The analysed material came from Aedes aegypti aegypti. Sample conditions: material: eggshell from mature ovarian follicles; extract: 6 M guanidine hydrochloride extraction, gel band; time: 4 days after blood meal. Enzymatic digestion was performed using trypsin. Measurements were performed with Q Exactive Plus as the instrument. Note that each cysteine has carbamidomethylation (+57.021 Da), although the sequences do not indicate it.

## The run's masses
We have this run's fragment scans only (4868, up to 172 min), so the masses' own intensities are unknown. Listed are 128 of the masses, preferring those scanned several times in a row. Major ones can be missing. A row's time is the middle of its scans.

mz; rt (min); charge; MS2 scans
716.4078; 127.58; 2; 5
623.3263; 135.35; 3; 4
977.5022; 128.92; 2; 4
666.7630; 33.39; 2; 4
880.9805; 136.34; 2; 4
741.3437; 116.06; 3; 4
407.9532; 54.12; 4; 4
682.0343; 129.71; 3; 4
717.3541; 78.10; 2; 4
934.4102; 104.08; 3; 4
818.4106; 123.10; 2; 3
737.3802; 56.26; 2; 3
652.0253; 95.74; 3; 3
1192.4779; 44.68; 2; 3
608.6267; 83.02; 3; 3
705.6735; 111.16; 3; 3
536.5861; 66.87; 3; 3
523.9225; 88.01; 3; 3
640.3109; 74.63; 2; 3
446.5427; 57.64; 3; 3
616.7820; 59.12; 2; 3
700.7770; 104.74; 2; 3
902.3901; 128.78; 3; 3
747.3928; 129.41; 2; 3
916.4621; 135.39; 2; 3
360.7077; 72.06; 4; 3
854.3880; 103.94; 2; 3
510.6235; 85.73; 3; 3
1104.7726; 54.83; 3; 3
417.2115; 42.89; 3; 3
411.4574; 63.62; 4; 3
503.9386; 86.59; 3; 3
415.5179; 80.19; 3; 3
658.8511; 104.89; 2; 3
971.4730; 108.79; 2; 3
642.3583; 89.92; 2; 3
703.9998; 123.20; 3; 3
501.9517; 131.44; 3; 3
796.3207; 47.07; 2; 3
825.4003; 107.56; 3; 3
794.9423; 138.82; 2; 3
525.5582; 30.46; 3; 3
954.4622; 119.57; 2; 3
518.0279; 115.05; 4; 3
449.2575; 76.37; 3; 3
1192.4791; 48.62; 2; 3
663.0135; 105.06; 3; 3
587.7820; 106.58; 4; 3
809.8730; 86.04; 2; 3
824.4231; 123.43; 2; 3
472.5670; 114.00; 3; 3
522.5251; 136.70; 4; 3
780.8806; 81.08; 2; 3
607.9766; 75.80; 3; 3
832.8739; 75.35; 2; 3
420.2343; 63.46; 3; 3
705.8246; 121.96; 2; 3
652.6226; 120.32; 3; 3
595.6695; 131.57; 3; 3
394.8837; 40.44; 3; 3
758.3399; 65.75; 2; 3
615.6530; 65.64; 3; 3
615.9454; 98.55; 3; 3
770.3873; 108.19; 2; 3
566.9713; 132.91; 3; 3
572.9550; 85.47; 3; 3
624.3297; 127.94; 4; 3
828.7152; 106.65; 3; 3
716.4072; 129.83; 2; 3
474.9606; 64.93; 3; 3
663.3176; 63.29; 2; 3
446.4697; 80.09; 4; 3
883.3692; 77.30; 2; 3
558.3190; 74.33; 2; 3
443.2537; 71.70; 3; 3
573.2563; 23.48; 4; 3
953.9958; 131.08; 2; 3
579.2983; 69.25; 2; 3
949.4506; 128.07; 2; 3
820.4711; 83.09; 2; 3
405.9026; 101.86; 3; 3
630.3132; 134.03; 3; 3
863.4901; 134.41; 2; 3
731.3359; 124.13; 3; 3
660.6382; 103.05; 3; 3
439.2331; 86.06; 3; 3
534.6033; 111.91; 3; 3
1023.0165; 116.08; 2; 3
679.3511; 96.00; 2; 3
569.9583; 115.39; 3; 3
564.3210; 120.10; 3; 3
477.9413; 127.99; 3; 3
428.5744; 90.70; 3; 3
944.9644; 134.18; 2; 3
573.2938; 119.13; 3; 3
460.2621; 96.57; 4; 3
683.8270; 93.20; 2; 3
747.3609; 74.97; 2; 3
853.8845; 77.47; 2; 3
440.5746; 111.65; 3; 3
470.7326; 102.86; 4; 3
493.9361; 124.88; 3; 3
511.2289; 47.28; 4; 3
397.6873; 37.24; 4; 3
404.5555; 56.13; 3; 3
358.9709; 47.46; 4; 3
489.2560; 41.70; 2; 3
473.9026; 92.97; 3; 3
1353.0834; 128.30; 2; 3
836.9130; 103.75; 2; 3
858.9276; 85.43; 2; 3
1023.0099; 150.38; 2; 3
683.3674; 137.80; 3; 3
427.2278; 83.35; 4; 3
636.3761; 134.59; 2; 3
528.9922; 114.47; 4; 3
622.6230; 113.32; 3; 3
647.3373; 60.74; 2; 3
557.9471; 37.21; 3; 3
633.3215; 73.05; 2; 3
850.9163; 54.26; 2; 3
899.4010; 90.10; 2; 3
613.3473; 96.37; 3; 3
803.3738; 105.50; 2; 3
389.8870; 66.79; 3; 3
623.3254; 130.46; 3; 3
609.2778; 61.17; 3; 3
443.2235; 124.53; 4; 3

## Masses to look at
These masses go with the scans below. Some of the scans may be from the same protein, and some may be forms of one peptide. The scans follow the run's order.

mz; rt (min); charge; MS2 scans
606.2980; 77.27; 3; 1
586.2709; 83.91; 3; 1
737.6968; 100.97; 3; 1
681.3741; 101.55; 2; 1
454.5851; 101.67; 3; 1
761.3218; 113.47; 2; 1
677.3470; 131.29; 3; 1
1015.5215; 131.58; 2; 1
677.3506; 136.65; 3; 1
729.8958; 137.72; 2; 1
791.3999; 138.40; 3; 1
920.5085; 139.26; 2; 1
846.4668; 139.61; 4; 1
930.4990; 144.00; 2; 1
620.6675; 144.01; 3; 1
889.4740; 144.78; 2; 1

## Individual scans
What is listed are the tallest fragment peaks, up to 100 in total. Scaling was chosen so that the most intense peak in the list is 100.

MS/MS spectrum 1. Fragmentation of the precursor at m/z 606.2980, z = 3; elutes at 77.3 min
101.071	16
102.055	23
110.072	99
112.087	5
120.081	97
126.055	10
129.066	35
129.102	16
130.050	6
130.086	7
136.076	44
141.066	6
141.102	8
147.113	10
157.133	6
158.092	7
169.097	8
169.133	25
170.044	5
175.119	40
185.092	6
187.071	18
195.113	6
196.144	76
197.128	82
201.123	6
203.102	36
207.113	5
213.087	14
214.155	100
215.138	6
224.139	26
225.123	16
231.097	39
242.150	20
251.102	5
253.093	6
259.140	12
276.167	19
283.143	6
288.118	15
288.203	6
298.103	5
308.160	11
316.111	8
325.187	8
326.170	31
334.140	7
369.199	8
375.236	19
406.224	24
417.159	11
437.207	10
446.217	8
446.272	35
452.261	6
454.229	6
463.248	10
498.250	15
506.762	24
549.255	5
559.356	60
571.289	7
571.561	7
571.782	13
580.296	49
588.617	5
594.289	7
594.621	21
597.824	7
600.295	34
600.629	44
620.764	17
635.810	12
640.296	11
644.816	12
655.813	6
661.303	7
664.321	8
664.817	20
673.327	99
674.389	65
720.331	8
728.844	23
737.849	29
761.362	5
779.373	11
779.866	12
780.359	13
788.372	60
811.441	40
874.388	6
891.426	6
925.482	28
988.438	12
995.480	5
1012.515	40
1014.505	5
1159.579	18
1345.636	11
Ions assigned:
101.07,a1
102.06,imm. E
110.07,imm. H
112.09,imm. R-NH3
120.08,imm. F
158.09,y1-NH3
175.12,y1
187.07,internal-EG
197.13,internal-IT-H2O
201.12,internal-VT
203.10,internal-TE-CO
213.09,internal-TE-H2O
214.16,a2
215.14,internal-IT
224.14,b2-H2O
225.12,b2-NH3
231.10,internal-TE
242.15,b2
253.09,internal-HD
259.14,y2-NH3
276.17,y2
288.12,internal-TEG
298.10,internal-EGE-H2O
316.11,internal-EGE
325.19,b3-H2O
326.17,b3-NH3
334.14,internal-GEF
375.24,y3
406.22,y7^2
417.16,internal-TEGE
446.27,y4
454.23,b4-H2O
463.25,y8^2
498.25,y9-NH3^2
506.76,y9^2
559.36,y5
571.29,y10-H2O^2
571.78,y10-NH3^2
580.30,y10^2
600.30,precursor-H2O^3
600.63,precursor-H2O^3 M+1
620.76,b11-H2O^2
635.81,y11-H2O^2
640.30,b6-H2O
644.82,y11^2
664.32,y12-H2O^2
664.82,y12-NH3^2
673.33,y12^2
674.39,y6
728.84,y13-H2O^2
737.85,y13^2
779.37,y14-H2O^2
779.87,y14-NH3^2
788.37,y14^2
811.44,y7
874.39,b8-H2O
925.48,y8
988.44,b9-H2O
995.48,y9-NH3
1012.52,y9
1159.58,y10
1345.64,y12
Call: QITEGEFSNHDLAVTR - 99%
From: Uncharacterized protein (5575043, A0A6I8TRR8)

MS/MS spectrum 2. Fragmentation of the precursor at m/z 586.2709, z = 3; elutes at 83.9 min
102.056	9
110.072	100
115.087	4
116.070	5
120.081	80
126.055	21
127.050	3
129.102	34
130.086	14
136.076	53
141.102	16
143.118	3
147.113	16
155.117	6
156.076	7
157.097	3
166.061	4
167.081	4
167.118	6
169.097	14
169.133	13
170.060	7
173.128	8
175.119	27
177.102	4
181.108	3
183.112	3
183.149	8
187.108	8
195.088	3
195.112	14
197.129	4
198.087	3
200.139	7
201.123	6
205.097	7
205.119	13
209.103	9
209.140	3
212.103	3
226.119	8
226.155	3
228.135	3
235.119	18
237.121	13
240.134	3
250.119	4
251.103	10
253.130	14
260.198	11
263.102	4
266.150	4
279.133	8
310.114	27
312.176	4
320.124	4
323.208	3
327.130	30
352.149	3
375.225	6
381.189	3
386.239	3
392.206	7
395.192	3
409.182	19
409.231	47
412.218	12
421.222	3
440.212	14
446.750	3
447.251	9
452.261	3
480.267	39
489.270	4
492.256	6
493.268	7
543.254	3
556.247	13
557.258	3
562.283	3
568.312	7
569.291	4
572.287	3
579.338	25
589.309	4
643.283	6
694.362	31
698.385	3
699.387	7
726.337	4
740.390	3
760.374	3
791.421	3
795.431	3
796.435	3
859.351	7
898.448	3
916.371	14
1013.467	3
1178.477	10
Ions assigned:
110.07,imm. H
120.08,imm. F
141.10,internal-AP-CO
169.10,internal-AP
175.12,y1
195.09,internal-GH
205.10,b4^2
205.12,y3^2
235.12,internal-PH
263.10,internal-FD
310.11,b3
312.18,y2
320.12,internal-DGF
381.19,a4
392.21,y3-NH3
409.18,b4
409.23,y3
412.22,y7-H2O^2
421.22,y7^2
480.27,y4
556.25,b5
579.34,y5
643.28,b6
694.36,y6
859.35,b8
898.45,y8
916.37,b9
1013.47,y9
1178.48,b11
Call: DGHVFSTDGFDVAPHR - 99%
From: Uncharacterized protein (5575043, A0A6I8TRR8)

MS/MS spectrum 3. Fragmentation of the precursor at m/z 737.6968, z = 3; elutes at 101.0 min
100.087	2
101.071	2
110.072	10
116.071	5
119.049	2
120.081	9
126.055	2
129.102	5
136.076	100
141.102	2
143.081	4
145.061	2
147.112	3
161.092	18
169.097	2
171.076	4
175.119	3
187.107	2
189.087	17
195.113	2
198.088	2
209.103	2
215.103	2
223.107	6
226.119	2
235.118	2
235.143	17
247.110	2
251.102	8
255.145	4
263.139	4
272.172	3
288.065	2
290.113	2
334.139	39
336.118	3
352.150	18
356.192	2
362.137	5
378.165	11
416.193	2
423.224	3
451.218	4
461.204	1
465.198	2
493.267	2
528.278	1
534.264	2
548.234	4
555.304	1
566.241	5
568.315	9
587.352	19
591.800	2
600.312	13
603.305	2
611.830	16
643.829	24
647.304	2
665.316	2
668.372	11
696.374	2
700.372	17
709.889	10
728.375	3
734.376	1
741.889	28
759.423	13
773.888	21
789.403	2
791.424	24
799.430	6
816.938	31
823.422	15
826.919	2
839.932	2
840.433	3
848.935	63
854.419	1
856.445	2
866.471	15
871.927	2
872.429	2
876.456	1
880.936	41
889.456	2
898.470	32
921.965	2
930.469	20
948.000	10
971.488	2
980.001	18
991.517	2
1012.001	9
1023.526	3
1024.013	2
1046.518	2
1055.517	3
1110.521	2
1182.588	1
Ions assigned:
136.08,imm. Y
161.09,a2
171.08,b2-H2O
175.12,y1
187.11,internal-VD-CO
189.09,b2
215.10,internal-VD
223.11,internal-SY-CO
235.14,internal-YV-CO
247.11,internal-VM[Oxidation]
251.10,internal-SY
255.15,y2-NH3
263.14,internal-YV
272.17,y2
334.14,b3-H2O
352.15,b3
356.19,y3-NH3
362.14,internal-DVM[Oxidation]
378.17,internal-YVD
423.22,a4
451.22,b4
461.20,internal-VDVM[Oxidation]
465.20,internal-SYVD
548.23,b5-H2O
566.24,b5
568.32,y10-CH4SO^2
587.35,y5
591.80,y10-NH3^2
600.31,y10^2
611.83,y11-CH4SO^2
643.83,y11^2
647.30,b6-H2O
665.32,b6
668.37,y12-CH4SO^2
700.37,y12^2
741.89,y13-CH4SO^2
773.89,y13^2
791.42,y14-CH4SO^2
799.43,y7
823.42,y14^2
848.94,y15-CH4SO^2
871.93,y15-H2O^2
872.43,y15-NH3^2
880.94,y15^2
898.47,y16-CH4SO^2
921.97,y16-NH3^2
930.47,y16^2
980.00,y17-CH4SO^2
1012.00,y17^2
1046.52,y18-H2O^2
1055.52,y18^2
1182.59,y10-NH3
Call: TSYVDVM[Oxidation]ISPM[Oxidation]RPDLTTPR - 99%
From: Uncharacterized protein (5575043, A0A6I8TRR8)

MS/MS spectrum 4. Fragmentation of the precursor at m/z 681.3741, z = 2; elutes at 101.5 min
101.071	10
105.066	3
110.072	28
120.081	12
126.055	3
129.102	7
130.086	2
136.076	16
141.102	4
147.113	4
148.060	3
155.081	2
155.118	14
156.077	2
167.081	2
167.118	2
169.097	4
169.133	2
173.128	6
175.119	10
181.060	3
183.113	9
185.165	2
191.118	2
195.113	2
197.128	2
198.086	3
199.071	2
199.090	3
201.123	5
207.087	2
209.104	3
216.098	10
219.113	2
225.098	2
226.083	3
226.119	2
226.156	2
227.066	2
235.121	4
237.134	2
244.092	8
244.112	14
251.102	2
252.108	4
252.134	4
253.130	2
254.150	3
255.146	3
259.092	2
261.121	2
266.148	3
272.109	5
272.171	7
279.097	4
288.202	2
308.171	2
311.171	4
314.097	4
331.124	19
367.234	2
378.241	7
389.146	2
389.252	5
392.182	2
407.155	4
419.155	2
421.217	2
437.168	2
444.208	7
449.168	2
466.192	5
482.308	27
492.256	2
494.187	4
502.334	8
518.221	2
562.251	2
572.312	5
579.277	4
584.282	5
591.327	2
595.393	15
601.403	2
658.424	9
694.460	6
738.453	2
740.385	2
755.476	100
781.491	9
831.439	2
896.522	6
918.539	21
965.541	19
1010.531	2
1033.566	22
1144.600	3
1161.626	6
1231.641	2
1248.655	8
Ions assigned:
101.07,imm. Q
136.08,imm. Y
155.08,internal-PG
173.13,a2
175.12,y1
183.11,b2-H2O
198.09,internal-SQ-H2O
201.12,b2
216.10,internal-SQ
244.09,internal-QD
251.10,internal-DY-CO
254.15,internal-PGV
261.12,internal-YP
279.10,internal-DY
288.20,y2
311.17,b3-H2O
331.12,internal-SQD
367.23,internal-PGVI
378.24,y7^2
389.25,y3
407.16,internal-QDY
444.21,b4
494.19,internal-SQDY
502.33,y4
572.31,y10-H2O^2
601.40,y5
658.42,y6
738.45,y7-NH3
755.48,y7
918.54,y8
1033.57,y9
1144.60,y10-NH3
1161.63,y10
1248.66,y11
Call: ISQDYPGVITLR - 99%
From: Uncharacterized protein (5575043, A0A6I8TRR8)

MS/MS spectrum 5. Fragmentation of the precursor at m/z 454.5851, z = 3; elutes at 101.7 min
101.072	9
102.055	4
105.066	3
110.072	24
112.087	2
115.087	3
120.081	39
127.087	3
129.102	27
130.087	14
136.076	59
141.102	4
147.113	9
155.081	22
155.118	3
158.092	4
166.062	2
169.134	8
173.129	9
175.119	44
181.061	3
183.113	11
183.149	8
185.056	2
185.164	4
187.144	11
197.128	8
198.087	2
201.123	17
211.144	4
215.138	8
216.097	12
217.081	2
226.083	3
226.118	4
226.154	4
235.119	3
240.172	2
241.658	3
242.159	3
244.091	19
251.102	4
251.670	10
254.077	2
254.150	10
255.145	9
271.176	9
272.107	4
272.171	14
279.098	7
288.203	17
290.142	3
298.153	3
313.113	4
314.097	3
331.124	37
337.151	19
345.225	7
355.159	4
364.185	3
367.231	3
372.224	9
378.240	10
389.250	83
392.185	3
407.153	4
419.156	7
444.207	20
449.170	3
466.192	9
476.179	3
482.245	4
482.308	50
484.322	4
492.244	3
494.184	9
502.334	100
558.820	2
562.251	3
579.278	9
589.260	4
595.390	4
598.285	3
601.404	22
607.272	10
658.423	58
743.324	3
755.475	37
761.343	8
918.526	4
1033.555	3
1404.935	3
Same neutral mass as scan 4, in a different charge state and at about the same time. The peaks in common include that scan's y2, y3, y4, y5, y6, y7, y7^2 and y9.
Ions assigned:
101.07,imm. Q
112.09,imm. R-NH3
127.09,internal-PG-CO
136.08,imm. Y
155.08,internal-PG
158.09,y1-NH3
173.13,a2
175.12,y1
183.11,b2-H2O
187.14,internal-IT-CO
197.13,internal-IT-H2O
198.09,internal-SQ-H2O
201.12,b2
215.14,internal-IT
216.10,internal-SQ
244.09,internal-QD
251.10,internal-DY-CO
251.67,y4^2
254.15,internal-PGV
271.18,y2-NH3
279.10,internal-DY
288.20,y2
313.11,internal-SQD-H2O
331.12,internal-SQD
367.23,internal-PGVI
372.22,y3-NH3
378.24,y7^2
389.25,y3
407.15,internal-QDY
444.21,b4
484.32,y4-H2O
494.18,internal-SQDY
502.33,y4
579.28,a5
589.26,b5-H2O
601.40,y5
607.27,b5
658.42,y6
755.48,y7
761.34,b7
1033.56,y9
Call: ISQDYPGVITLR - 99%
From: Uncharacterized protein (5575043, A0A6I8TRR8)

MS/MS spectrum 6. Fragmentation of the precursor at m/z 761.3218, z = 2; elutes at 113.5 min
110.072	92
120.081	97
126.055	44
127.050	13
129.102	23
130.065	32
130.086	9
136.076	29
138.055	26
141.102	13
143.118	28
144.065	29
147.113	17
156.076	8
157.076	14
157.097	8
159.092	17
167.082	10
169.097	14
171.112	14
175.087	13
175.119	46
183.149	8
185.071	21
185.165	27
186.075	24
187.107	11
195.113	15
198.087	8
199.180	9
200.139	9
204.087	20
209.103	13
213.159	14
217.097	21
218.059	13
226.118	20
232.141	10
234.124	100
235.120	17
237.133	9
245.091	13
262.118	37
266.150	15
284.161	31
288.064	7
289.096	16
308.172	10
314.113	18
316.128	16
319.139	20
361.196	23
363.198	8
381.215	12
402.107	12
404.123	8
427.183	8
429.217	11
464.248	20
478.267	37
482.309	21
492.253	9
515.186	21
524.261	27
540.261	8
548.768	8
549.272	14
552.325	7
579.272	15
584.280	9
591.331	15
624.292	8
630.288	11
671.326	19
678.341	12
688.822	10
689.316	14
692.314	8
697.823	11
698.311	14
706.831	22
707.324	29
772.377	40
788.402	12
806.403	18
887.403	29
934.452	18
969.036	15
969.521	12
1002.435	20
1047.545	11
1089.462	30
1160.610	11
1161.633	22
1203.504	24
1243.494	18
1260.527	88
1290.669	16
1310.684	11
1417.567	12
Ions assigned:
120.08,imm. F
136.08,imm. Y
159.09,imm. W
175.12,y1
234.12,a2
245.09,b2-NH3
262.12,b2
319.14,b3
361.20,y2
524.26,y3
671.33,y4
772.38,y5
887.40,y6
1002.44,y7
1089.46,y8
1203.50,y9
1243.49,y10-NH3
1260.53,y10
Call: NFGNSDDTFYWR - 99%
From: Uncharacterized protein (5575043, A0A6I8TRR8)

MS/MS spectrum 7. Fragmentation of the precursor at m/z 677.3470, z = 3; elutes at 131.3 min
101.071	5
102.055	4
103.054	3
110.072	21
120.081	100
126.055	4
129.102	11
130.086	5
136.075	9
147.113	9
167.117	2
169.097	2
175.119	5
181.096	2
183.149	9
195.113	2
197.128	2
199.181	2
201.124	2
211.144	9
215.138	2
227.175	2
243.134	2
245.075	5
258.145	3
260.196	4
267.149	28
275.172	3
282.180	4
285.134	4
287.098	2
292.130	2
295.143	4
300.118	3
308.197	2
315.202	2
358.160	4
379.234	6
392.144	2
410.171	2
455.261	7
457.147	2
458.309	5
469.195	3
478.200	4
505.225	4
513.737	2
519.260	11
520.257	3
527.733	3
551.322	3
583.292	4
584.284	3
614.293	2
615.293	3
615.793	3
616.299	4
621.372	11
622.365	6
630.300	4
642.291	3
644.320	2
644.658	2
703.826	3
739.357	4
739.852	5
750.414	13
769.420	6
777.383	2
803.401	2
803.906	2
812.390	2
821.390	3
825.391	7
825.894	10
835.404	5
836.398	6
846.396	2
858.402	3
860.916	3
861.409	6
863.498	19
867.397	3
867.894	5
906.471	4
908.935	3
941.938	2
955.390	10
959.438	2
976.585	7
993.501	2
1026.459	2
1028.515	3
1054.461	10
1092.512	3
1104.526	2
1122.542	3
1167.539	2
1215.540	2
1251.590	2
Ions assigned:
102.06,imm. E
110.07,imm. H
136.08,imm. Y
175.12,y1
457.15,b4
458.31,y4
469.20,b9-H2O^2
478.20,b9^2
527.73,b10^2
621.37,y5
750.41,y6
863.50,y7
955.39,b9
976.59,y8
1054.46,b10
1167.54,b11
Call: M[Oxidation]DGHPLSSNVIIEYGLLR - 90%
From: Uncharacterized protein (5575043, A0A6I8TRR8)

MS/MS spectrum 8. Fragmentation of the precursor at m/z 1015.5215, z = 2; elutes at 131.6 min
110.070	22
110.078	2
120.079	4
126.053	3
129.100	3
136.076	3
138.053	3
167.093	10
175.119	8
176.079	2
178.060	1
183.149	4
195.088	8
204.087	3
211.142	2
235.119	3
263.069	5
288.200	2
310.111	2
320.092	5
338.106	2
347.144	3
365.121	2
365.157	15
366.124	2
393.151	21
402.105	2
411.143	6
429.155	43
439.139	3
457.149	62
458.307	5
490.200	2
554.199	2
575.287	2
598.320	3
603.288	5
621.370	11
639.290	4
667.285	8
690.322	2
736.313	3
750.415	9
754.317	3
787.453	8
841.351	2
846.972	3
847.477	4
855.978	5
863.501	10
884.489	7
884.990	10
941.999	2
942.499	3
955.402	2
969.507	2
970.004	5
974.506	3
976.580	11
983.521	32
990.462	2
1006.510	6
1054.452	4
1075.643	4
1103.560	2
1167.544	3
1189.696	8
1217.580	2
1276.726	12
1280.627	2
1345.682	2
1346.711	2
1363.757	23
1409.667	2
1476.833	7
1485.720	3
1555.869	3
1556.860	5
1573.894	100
Same neutral mass as scan 7, in a different charge state and at about the same time. Shared peaks include scan 7's b10, b11, y1, y4, y5, y6, y7 and y8.
Ions assigned:
110.07,imm. H
136.08,imm. Y
167.09,internal-GH-CO
175.12,y1
183.15,internal-PL-CO
195.09,internal-GH
211.14,internal-PL
235.12,internal-HP
263.07,b2
288.20,y2
320.09,b3
393.15,b4-CH4SO
429.16,a4
439.14,b4-H2O
457.15,b4
458.31,y4
490.20,b5-CH4SO
554.20,b5
598.32,internal-PLSSNV
603.29,b6-CH4SO
621.37,y5
639.29,a6
667.29,b6
690.32,b7-CH4SO
736.31,b7-H2O
750.42,y6
754.32,b7
787.45,y14^2
841.35,b8
846.97,y15-H2O^2
847.48,y15-NH3^2
855.98,y15^2
863.50,y7
884.49,y16^2
884.99,y16^2 M+1
942.00,y17^2
942.50,y17^2 M+1
955.40,b9
976.58,y8
983.52,precursor-CH4SO^2
990.46,b10-CH4SO
1006.51,precursor-H2O^2
1054.45,b10
1075.64,y9
1167.54,b11
1189.70,y10
1276.73,y11
1280.63,b12
1363.76,y12
1409.67,b13
1476.83,y13
1555.87,y14-H2O
1556.86,y14-NH3
1573.89,y14
Call: M[Oxidation]DGHPLSSNVIIEYGLLR - 99%
From: Uncharacterized protein (5575043, A0A6I8TRR8)

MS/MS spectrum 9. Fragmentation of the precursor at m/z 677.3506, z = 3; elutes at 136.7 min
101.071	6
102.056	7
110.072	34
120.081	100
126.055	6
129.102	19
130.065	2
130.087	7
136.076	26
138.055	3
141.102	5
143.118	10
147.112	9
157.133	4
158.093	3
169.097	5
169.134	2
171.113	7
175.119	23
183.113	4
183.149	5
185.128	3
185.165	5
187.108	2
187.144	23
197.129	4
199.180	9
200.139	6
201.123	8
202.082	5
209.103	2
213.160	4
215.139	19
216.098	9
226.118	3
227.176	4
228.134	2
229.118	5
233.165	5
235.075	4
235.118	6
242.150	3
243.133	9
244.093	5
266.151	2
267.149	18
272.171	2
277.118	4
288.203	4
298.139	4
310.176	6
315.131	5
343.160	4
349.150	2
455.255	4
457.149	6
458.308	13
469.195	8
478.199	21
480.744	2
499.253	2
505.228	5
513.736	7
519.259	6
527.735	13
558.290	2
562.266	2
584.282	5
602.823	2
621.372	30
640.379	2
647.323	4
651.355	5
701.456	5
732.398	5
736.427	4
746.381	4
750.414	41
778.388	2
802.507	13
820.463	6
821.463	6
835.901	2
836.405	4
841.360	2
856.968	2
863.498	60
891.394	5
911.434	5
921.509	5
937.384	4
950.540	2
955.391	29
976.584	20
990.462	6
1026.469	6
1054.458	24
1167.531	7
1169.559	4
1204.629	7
Same neutral mass as scan 8, in a different charge state, but 5 min later. The peaks in common include that scan's b10, y1, y2, y4, y5, y6, y7 and y8.
Ions assigned:
102.06,imm. E
110.07,imm. H
136.08,imm. Y
143.12,internal-GL-CO
158.09,y1-NH3
171.11,internal-GL
175.12,y1
183.11,internal-LS-H2O
185.17,internal-VI-CO
199.18,internal-II-CO
201.12,internal-LS
202.08,internal-SN
213.16,internal-VI
215.14,internal-IE-CO
227.18,internal-II
235.08,a2
235.12,internal-HP
243.13,internal-IE
288.20,y2
457.15,b4
458.31,y4
469.20,b9-H2O^2
478.20,b9^2
499.25,internal-PLSSN
527.74,b10^2
584.28,b11^2
621.37,y5
732.40,y6-H2O
750.41,y6
863.50,y7
891.39,b9-CH4SO
937.38,b9-H2O
955.39,b9
976.58,y8
990.46,b10-CH4SO
1026.47,a10
1054.46,b10
Call: M[Oxidation]DGHPLSSNVIIEYGLLR - 99%
From: Uncharacterized protein (5575043, A0A6I8TRR8)

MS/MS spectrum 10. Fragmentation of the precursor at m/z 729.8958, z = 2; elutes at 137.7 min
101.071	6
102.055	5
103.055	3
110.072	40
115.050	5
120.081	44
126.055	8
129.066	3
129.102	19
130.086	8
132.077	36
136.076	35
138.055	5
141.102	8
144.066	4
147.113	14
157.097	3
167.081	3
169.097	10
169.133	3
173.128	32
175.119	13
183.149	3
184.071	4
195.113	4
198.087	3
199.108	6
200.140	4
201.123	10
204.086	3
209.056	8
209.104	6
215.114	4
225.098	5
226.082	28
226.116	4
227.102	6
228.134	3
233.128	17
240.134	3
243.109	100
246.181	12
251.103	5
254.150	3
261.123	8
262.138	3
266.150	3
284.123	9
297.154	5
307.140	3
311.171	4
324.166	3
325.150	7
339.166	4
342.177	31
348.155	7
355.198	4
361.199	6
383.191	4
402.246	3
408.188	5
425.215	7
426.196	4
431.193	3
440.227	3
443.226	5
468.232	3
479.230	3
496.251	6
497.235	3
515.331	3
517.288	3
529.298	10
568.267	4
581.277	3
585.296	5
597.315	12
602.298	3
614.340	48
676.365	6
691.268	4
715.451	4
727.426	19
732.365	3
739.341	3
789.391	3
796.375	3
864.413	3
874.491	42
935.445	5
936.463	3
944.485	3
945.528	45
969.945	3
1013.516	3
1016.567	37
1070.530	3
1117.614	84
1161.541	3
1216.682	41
Ions assigned:
101.07,imm. Q
120.08,imm. F
129.10,internal-GV-CO
157.10,internal-GV
173.13,internal-VT-CO
175.12,y1
200.14,internal-QV-CO
201.12,internal-VT
215.11,a2
225.10,b2-H2O
226.08,b2-NH3
228.13,internal-QV
243.11,b2
254.15,internal-PGV
324.17,b3-H2O
325.15,b3-NH3
342.18,b3
361.20,y2
425.22,b4-H2O
426.20,b4-NH3
440.23,internal-PGVW
443.23,b4
496.25,b5-H2O
497.24,b5-NH3
517.29,y4
568.27,b6-NH3
585.30,b6
597.32,y5-NH3
614.34,y5
727.43,y6
732.37,b7
874.49,y7
945.53,y8
1016.57,y9
1117.61,y10
1216.68,y11
Call: NQVTAAFLPGVWR - 99%
From: Uncharacterized protein (5575043, A0A6I8TRR8)

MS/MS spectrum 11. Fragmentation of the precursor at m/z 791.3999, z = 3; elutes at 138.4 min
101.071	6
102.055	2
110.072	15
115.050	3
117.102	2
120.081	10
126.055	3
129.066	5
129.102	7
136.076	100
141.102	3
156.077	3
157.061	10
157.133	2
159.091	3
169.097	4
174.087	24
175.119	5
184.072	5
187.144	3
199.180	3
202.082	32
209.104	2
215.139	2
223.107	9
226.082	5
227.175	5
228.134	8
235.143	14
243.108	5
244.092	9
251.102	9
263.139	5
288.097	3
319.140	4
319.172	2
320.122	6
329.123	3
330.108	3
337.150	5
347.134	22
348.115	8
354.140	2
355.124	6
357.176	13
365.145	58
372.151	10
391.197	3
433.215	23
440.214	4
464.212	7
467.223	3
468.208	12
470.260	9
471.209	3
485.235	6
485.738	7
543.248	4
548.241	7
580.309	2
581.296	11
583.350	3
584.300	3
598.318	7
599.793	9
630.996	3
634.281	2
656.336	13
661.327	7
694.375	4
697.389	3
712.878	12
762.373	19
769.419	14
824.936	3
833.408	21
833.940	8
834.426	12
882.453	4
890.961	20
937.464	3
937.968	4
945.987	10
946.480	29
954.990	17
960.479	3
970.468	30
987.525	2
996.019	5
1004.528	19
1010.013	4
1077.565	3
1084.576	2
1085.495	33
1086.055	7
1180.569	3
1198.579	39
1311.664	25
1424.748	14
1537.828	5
Ions assigned:
101.07,imm. Q
102.06,imm. E
110.07,imm. H
136.08,imm. Y
174.09,a2
175.12,y1
184.07,b2-H2O
187.14,internal-TL-CO
199.18,internal-LL-CO
202.08,b2
209.10,internal-HA
215.14,internal-TL
223.11,internal-SY-CO
226.08,internal-NE-H2O
227.18,internal-LL
228.13,internal-VQ
235.14,internal-YV-CO
243.11,internal-QN
244.09,internal-NE
251.10,internal-SY
263.14,internal-YV
319.17,y3
337.15,a3
347.13,b3-H2O
348.12,b3-NH3
354.14,internal-QNE-H2O
357.18,internal-NEL
365.15,b3
372.15,internal-QNE
391.20,internal-YVQ
433.22,y4
464.21,b4
470.26,internal-NELL
485.24,internal-QNEL
485.74,y9^2
543.25,y10^2
548.24,y5
599.79,y11^2
656.34,y12^2
661.33,y6
712.88,y13^2
762.37,y7
769.42,y14^2
824.94,y15-H2O^2
833.41,y8
833.94,y15^2
882.45,y16-NH3^2
890.96,y16^2
945.99,y17-H2O^2
946.48,y17-NH3^2
954.99,y17^2
970.47,y9
996.02,y18-NH3^2
1004.53,y18^2
1085.50,y10
1086.06,y19^2
1180.57,y11-H2O
1198.58,y11
1311.66,y12
1424.75,y13
1537.83,y14
Call: NSYVQNELLIIDHATLDNSGR - 99%
From: Uncharacterized protein (5575043, A0A6I8TRR8)

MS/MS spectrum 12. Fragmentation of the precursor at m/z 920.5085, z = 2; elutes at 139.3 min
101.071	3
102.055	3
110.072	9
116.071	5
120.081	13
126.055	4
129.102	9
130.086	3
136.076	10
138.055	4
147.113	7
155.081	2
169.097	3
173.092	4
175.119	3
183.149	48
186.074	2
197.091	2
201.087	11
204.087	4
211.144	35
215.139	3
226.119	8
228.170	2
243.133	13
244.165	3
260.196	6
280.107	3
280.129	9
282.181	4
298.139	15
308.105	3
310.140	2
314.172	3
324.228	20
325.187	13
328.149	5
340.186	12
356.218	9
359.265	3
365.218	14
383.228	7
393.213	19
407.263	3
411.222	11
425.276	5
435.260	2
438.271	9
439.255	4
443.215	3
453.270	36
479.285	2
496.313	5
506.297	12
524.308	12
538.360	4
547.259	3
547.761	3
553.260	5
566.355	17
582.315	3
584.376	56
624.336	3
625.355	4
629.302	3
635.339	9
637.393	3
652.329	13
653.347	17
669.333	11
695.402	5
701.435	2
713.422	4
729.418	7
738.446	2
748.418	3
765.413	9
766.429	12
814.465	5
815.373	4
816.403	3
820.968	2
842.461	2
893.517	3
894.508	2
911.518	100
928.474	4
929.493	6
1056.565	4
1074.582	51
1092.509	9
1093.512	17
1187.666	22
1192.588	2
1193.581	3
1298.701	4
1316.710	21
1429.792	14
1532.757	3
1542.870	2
Ions assigned:
101.07,imm. Q
102.06,a1
129.10,y1-H2O
130.09,y1-NH3
136.08,imm. Y
147.11,y1
169.10,internal-AP
173.09,a2
183.15,internal-PI-CO
201.09,b2
211.14,internal-PI
215.14,internal-LE-CO
226.12,internal-PQ
243.13,internal-LE
260.20,y2
280.13,b3-H2O
282.18,internal-API
298.14,b3
310.14,internal-PTE-H2O
324.23,internal-PIL
325.19,internal-PQV
328.15,internal-PTE
356.22,internal-ILE
359.27,y3
383.23,a4
393.21,b4-H2O
411.22,b4
438.27,internal-PQVI
453.27,internal-PILE
496.31,a5
506.30,b5-H2O
524.31,b5
553.26,internal-PTEPQ
566.36,internal-PILEL
584.38,y5
625.36,a6
635.34,b6-H2O
652.33,internal-PTEPQV
653.35,b6
695.40,y6-H2O
713.42,y6
729.42,internal-PILELY
748.42,b7-H2O
766.43,b7
814.47,y7
911.52,y8
929.49,b8
1056.57,y9-H2O
1074.58,y9
1187.67,y10
1298.70,y11-H2O
1316.71,y11
1429.79,y12
1542.87,y13
Call: EAPILELYPTEPQVIK - 99%
From: Uncharacterized protein (5575043, A0A6I8TRR8)

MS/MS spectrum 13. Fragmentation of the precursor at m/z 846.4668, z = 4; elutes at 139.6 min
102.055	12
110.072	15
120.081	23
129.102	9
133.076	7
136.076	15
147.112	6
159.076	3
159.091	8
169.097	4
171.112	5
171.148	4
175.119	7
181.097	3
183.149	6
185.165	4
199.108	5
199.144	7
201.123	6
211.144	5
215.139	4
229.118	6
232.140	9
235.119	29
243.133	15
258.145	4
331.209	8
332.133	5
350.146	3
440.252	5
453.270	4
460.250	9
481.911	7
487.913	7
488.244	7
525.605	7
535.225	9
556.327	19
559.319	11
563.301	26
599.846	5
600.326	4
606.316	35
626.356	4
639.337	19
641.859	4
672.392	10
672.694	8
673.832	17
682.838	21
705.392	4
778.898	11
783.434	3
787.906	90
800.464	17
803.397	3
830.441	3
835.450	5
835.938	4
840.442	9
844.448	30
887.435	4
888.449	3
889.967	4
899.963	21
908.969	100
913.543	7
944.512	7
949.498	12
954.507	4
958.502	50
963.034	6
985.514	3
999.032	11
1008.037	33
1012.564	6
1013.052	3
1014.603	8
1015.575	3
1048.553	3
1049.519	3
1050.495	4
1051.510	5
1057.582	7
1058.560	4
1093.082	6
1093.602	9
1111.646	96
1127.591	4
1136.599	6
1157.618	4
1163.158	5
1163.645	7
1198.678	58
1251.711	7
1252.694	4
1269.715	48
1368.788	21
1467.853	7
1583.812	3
Ions assigned:
102.06,imm. E
110.07,imm. H
159.08,internal-AS
169.10,internal-AP
171.11,internal-VA
171.15,internal-VV-CO
175.12,y1
181.10,internal-PT-H2O
183.15,internal-PI-CO
199.11,internal-PT
199.14,internal-VV
201.12,internal-EV-CO
211.14,internal-PI
215.14,internal-TI
229.12,internal-EV
232.14,y2
235.12,b2
243.13,internal-IE
258.15,internal-VAS
331.21,y3
332.13,b3-H2O
350.15,b3
440.25,internal-PTIQ
453.27,internal-PIIE
460.25,y4
487.91,b15^3
488.24,b15^3 M+1
525.61,b16^3
535.23,b6
556.33,y10^2
559.32,y5
563.30,b17^3
599.85,y11^2
606.32,b18^3
626.36,y12-H2O^2
639.34,b19^3
673.83,b14-H2O^2
682.84,b14^2
778.90,b16-H2O^2
783.43,y7-NH3
787.91,b16^2
800.46,y7
835.45,b17-H2O^2
835.94,b17-NH3^2
844.45,b17^2
899.96,b18-H2O^2
908.97,b18^2
913.54,y8
949.50,b19-H2O^2
958.50,b19^2
999.03,b20-H2O^2
1008.04,b20^2
1014.60,y9
1057.58,b21^2
1093.08,b22^2
1111.65,y10
1136.60,b23^2
1198.68,y11
1251.71,y12-H2O
1252.69,y12-NH3
1269.72,y12
1368.79,y13
1467.85,y14
Call: HPDGGAPPPRPTPSPIIEVVVASPTIQIVEVGR - 99%
From: Uncharacterized protein (5575043, A0A6I8TRR8)

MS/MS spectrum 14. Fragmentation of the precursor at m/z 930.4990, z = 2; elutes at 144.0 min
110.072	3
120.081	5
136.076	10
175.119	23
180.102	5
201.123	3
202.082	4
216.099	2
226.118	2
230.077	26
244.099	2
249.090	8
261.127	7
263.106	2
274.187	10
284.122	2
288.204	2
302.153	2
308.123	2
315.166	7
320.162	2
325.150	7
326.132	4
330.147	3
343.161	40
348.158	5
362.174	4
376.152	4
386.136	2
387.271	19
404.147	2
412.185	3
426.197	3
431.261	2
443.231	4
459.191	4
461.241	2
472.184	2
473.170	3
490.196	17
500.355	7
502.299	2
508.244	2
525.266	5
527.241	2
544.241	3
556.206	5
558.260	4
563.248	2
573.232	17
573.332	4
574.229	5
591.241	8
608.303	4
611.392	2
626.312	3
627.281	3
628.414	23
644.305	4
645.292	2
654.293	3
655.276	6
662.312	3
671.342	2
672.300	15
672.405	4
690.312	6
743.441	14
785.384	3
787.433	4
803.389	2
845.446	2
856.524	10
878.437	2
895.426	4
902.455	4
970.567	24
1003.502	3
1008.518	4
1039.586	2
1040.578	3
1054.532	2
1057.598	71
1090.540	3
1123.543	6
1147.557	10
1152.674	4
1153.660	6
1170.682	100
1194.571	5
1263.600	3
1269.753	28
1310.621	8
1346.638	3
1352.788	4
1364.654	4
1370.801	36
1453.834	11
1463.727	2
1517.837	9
Ions assigned:
175.12,y1
201.12,internal-TV
202.08,a2
230.08,b2
249.09,internal-M[Oxidation]T
261.13,internal-LM[Oxidation]
274.19,y2
315.17,a3
325.15,b3-H2O
326.13,b3-NH3
330.15,internal-M[Oxidation]TV-H2O
343.16,b3
348.16,internal-M[Oxidation]TV
362.17,internal-LM[Oxidation]T
376.15,internal-DLM[Oxidation]
387.27,y3
426.20,b4-CH4SO
461.24,internal-LM[Oxidation]TV
472.18,b4-H2O
473.17,b4-NH3
490.20,b4
500.36,y4
563.25,a5
573.23,b5-H2O
591.24,b5
611.39,y5-NH3
626.31,b6-CH4SO
628.41,y5
672.30,b6-H2O
690.31,b6
743.44,y6
785.38,b7-H2O
803.39,b7
856.52,y7
970.57,y8
1039.59,y9-H2O
1040.58,y9-NH3
1057.60,y9
1152.67,y10-H2O
1153.66,y10-NH3
1170.68,y10
1269.75,y11
1352.79,y12-H2O
1370.80,y12
1453.83,y13-CH4SO
1517.84,y13
Call: NDLM[Oxidation]TVLSNLDQILVR - 99%
From: Uncharacterized protein (5575043, A0A6I8TRR8)

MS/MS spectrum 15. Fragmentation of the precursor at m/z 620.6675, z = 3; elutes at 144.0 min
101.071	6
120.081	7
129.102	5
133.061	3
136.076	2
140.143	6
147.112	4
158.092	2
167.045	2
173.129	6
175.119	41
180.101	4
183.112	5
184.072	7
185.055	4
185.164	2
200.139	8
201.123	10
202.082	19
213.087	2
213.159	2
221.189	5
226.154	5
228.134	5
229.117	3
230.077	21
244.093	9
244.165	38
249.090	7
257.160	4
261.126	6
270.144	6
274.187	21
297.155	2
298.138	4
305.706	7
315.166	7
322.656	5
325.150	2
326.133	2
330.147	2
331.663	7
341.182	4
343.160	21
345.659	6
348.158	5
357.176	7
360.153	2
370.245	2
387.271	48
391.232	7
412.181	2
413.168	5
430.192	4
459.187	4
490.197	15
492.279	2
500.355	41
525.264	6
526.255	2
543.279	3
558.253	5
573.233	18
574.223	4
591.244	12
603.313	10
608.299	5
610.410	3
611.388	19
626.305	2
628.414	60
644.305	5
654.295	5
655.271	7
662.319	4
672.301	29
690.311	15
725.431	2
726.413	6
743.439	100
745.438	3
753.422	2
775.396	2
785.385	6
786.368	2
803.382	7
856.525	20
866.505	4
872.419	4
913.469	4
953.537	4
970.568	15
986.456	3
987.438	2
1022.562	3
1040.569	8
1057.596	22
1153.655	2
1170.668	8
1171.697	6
The same neutral mass as scan 14, in a different charge state and at about the same time. Recurring here: that scan's y2, y3, y4, y5, y6, y7, y8 and y9.
Ions assigned:
101.07,imm. Q
158.09,y1-NH3
173.13,internal-TV-CO
175.12,y1
183.11,internal-TV-H2O
185.16,internal-VL-CO
200.14,internal-NL-CO
201.12,internal-TV
202.08,a2
213.16,internal-VL
228.13,internal-NL
229.12,internal-DL
230.08,b2
244.09,internal-DQ
249.09,internal-M[Oxidation]T
257.16,y2-NH3
261.13,internal-LM[Oxidation]
274.19,y2
315.17,a3
325.15,b3-H2O
326.13,b3-NH3
330.15,internal-M[Oxidation]TV-H2O
343.16,b3
348.16,internal-M[Oxidation]TV
357.18,internal-LDQ
370.25,y3-NH3
387.27,y3
430.19,internal-SNLD
490.20,b4
500.36,y4
573.23,b5-H2O
591.24,b5
611.39,y5-NH3
628.41,y5
662.32,a6
672.30,b6-H2O
690.31,b6
725.43,y6-H2O
726.41,y6-NH3
743.44,y6
785.39,b7-H2O
786.37,b7-NH3
856.53,y7
872.42,b8-H2O
953.54,y8-NH3
970.57,y8
986.46,b9-H2O
987.44,b9-NH3
1040.57,y9-NH3
1057.60,y9
1153.66,y10-NH3
Call: NDLM[Oxidation]TVLSNLDQILVR - 99%
From: Uncharacterized protein (5575043, A0A6I8TRR8)

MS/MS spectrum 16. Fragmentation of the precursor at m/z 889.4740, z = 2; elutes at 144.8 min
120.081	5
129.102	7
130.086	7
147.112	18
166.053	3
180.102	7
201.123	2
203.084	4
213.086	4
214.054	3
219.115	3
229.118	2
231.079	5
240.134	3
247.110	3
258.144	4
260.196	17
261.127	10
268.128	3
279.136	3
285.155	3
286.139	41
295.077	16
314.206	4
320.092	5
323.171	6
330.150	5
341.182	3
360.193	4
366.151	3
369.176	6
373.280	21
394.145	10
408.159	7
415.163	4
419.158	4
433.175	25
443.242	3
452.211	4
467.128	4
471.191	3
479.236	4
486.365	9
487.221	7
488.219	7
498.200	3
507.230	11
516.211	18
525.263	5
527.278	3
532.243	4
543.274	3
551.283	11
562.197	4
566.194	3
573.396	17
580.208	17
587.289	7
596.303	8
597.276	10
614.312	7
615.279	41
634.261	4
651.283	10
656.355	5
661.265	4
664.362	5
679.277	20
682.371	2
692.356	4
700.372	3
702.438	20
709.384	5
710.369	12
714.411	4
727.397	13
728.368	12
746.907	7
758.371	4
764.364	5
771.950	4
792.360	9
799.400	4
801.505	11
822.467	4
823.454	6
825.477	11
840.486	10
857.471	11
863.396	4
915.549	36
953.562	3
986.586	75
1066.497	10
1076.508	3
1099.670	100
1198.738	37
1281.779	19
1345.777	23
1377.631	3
Ions assigned:
129.10,y1-H2O
130.09,y1-NH3
147.11,y1
201.12,internal-SL
219.12,internal-M[Oxidation]V-CO
229.12,internal-DL
247.11,internal-M[Oxidation]V
258.14,a3
260.20,y2
261.13,internal-LM[Oxidation]
268.13,b3-H2O
285.16,internal-ANV
286.14,b3
295.08,internal-M[Oxidation]M[Oxidation]
314.21,internal-SLL
360.19,internal-M[Oxidation]VL
369.18,b4-CH4SO
373.28,y3
394.15,internal-M[Oxidation]M[Oxidation]V
408.16,internal-LM[Oxidation]M[Oxidation]
415.16,b4-H2O
433.18,b4
486.37,y4
507.23,internal-LM[Oxidation]M[Oxidation]V
516.21,b5-CH4SO
562.20,b5-H2O
573.40,y5
580.21,b5
615.28,b6-CH4SO
651.28,a6
661.27,b6-H2O
679.28,b6
702.44,y6
728.37,b7-CH4SO
746.91,y13^2
764.36,a7
792.36,b7
799.40,b8-CH4SO
801.51,y7
857.47,precursor-CH4SO^2
863.40,b8
915.55,y8
986.59,y9
1076.51,b10
1099.67,y10
1198.74,y11
1281.78,y12-CH4SO
1345.78,y12
Call: GDLM[Oxidation]M[Oxidation]VLANVESLLIK - 99%
From: Uncharacterized protein (5575043, A0A6I8TRR8)

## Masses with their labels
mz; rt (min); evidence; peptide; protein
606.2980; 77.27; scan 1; QITEGEFSNHDLAVTR; Uncharacterized protein (A0A6I8TRR8)
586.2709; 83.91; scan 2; DGHVFSTDGFDVAPHR; Uncharacterized protein (A0A6I8TRR8)
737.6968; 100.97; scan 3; TSYVDVM[Oxidation]ISPM[Oxidation]RPDLTTPR; Uncharacterized protein (A0A6I8TRR8)
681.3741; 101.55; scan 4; ISQDYPGVITLR; Uncharacterized protein (A0A6I8TRR8)
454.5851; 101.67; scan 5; ISQDYPGVITLR; Uncharacterized protein (A0A6I8TRR8)
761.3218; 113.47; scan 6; NFGNSDDTFYWR; Uncharacterized protein (A0A6I8TRR8)
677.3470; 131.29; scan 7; M[Oxidation]DGHPLSSNVIIEYGLLR; Uncharacterized protein (A0A6I8TRR8)
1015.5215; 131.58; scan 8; M[Oxidation]DGHPLSSNVIIEYGLLR; Uncharacterized protein (A0A6I8TRR8)
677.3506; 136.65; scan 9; M[Oxidation]DGHPLSSNVIIEYGLLR; Uncharacterized protein (A0A6I8TRR8)
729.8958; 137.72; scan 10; NQVTAAFLPGVWR; Uncharacterized protein (A0A6I8TRR8)
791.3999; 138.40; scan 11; NSYVQNELLIIDHATLDNSGR; Uncharacterized protein (A0A6I8TRR8)
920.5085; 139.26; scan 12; EAPILELYPTEPQVIK; Uncharacterized protein (A0A6I8TRR8)
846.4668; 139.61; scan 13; HPDGGAPPPRPTPSPIIEVVVASPTIQIVEVGR; Uncharacterized protein (A0A6I8TRR8)
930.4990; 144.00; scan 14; NDLM[Oxidation]TVLSNLDQILVR; Uncharacterized protein (A0A6I8TRR8)
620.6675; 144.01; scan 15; NDLM[Oxidation]TVLSNLDQILVR; Uncharacterized protein (A0A6I8TRR8)
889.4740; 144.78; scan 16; GDLM[Oxidation]M[Oxidation]VLANVESLLIK; Uncharacterized protein (A0A6I8TRR8)

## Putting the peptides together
- Scans 1, 2, 3, 4, 5, 6, 7, 8, 9, 10, 11, 12, 13, 14, 15 and 16: 12 peptides of Uncharacterized protein (5575043, A0A6I8TRR8). These scans cover residues 1731-1746, 1824-1836, 1846-1861, 2111-2122, 2435-2450, 2544-2559, 2720-2752, 2869-2886, 2970-2990, 3004-3022, 3108-3123 and 3157-3168 of its 4632 residues.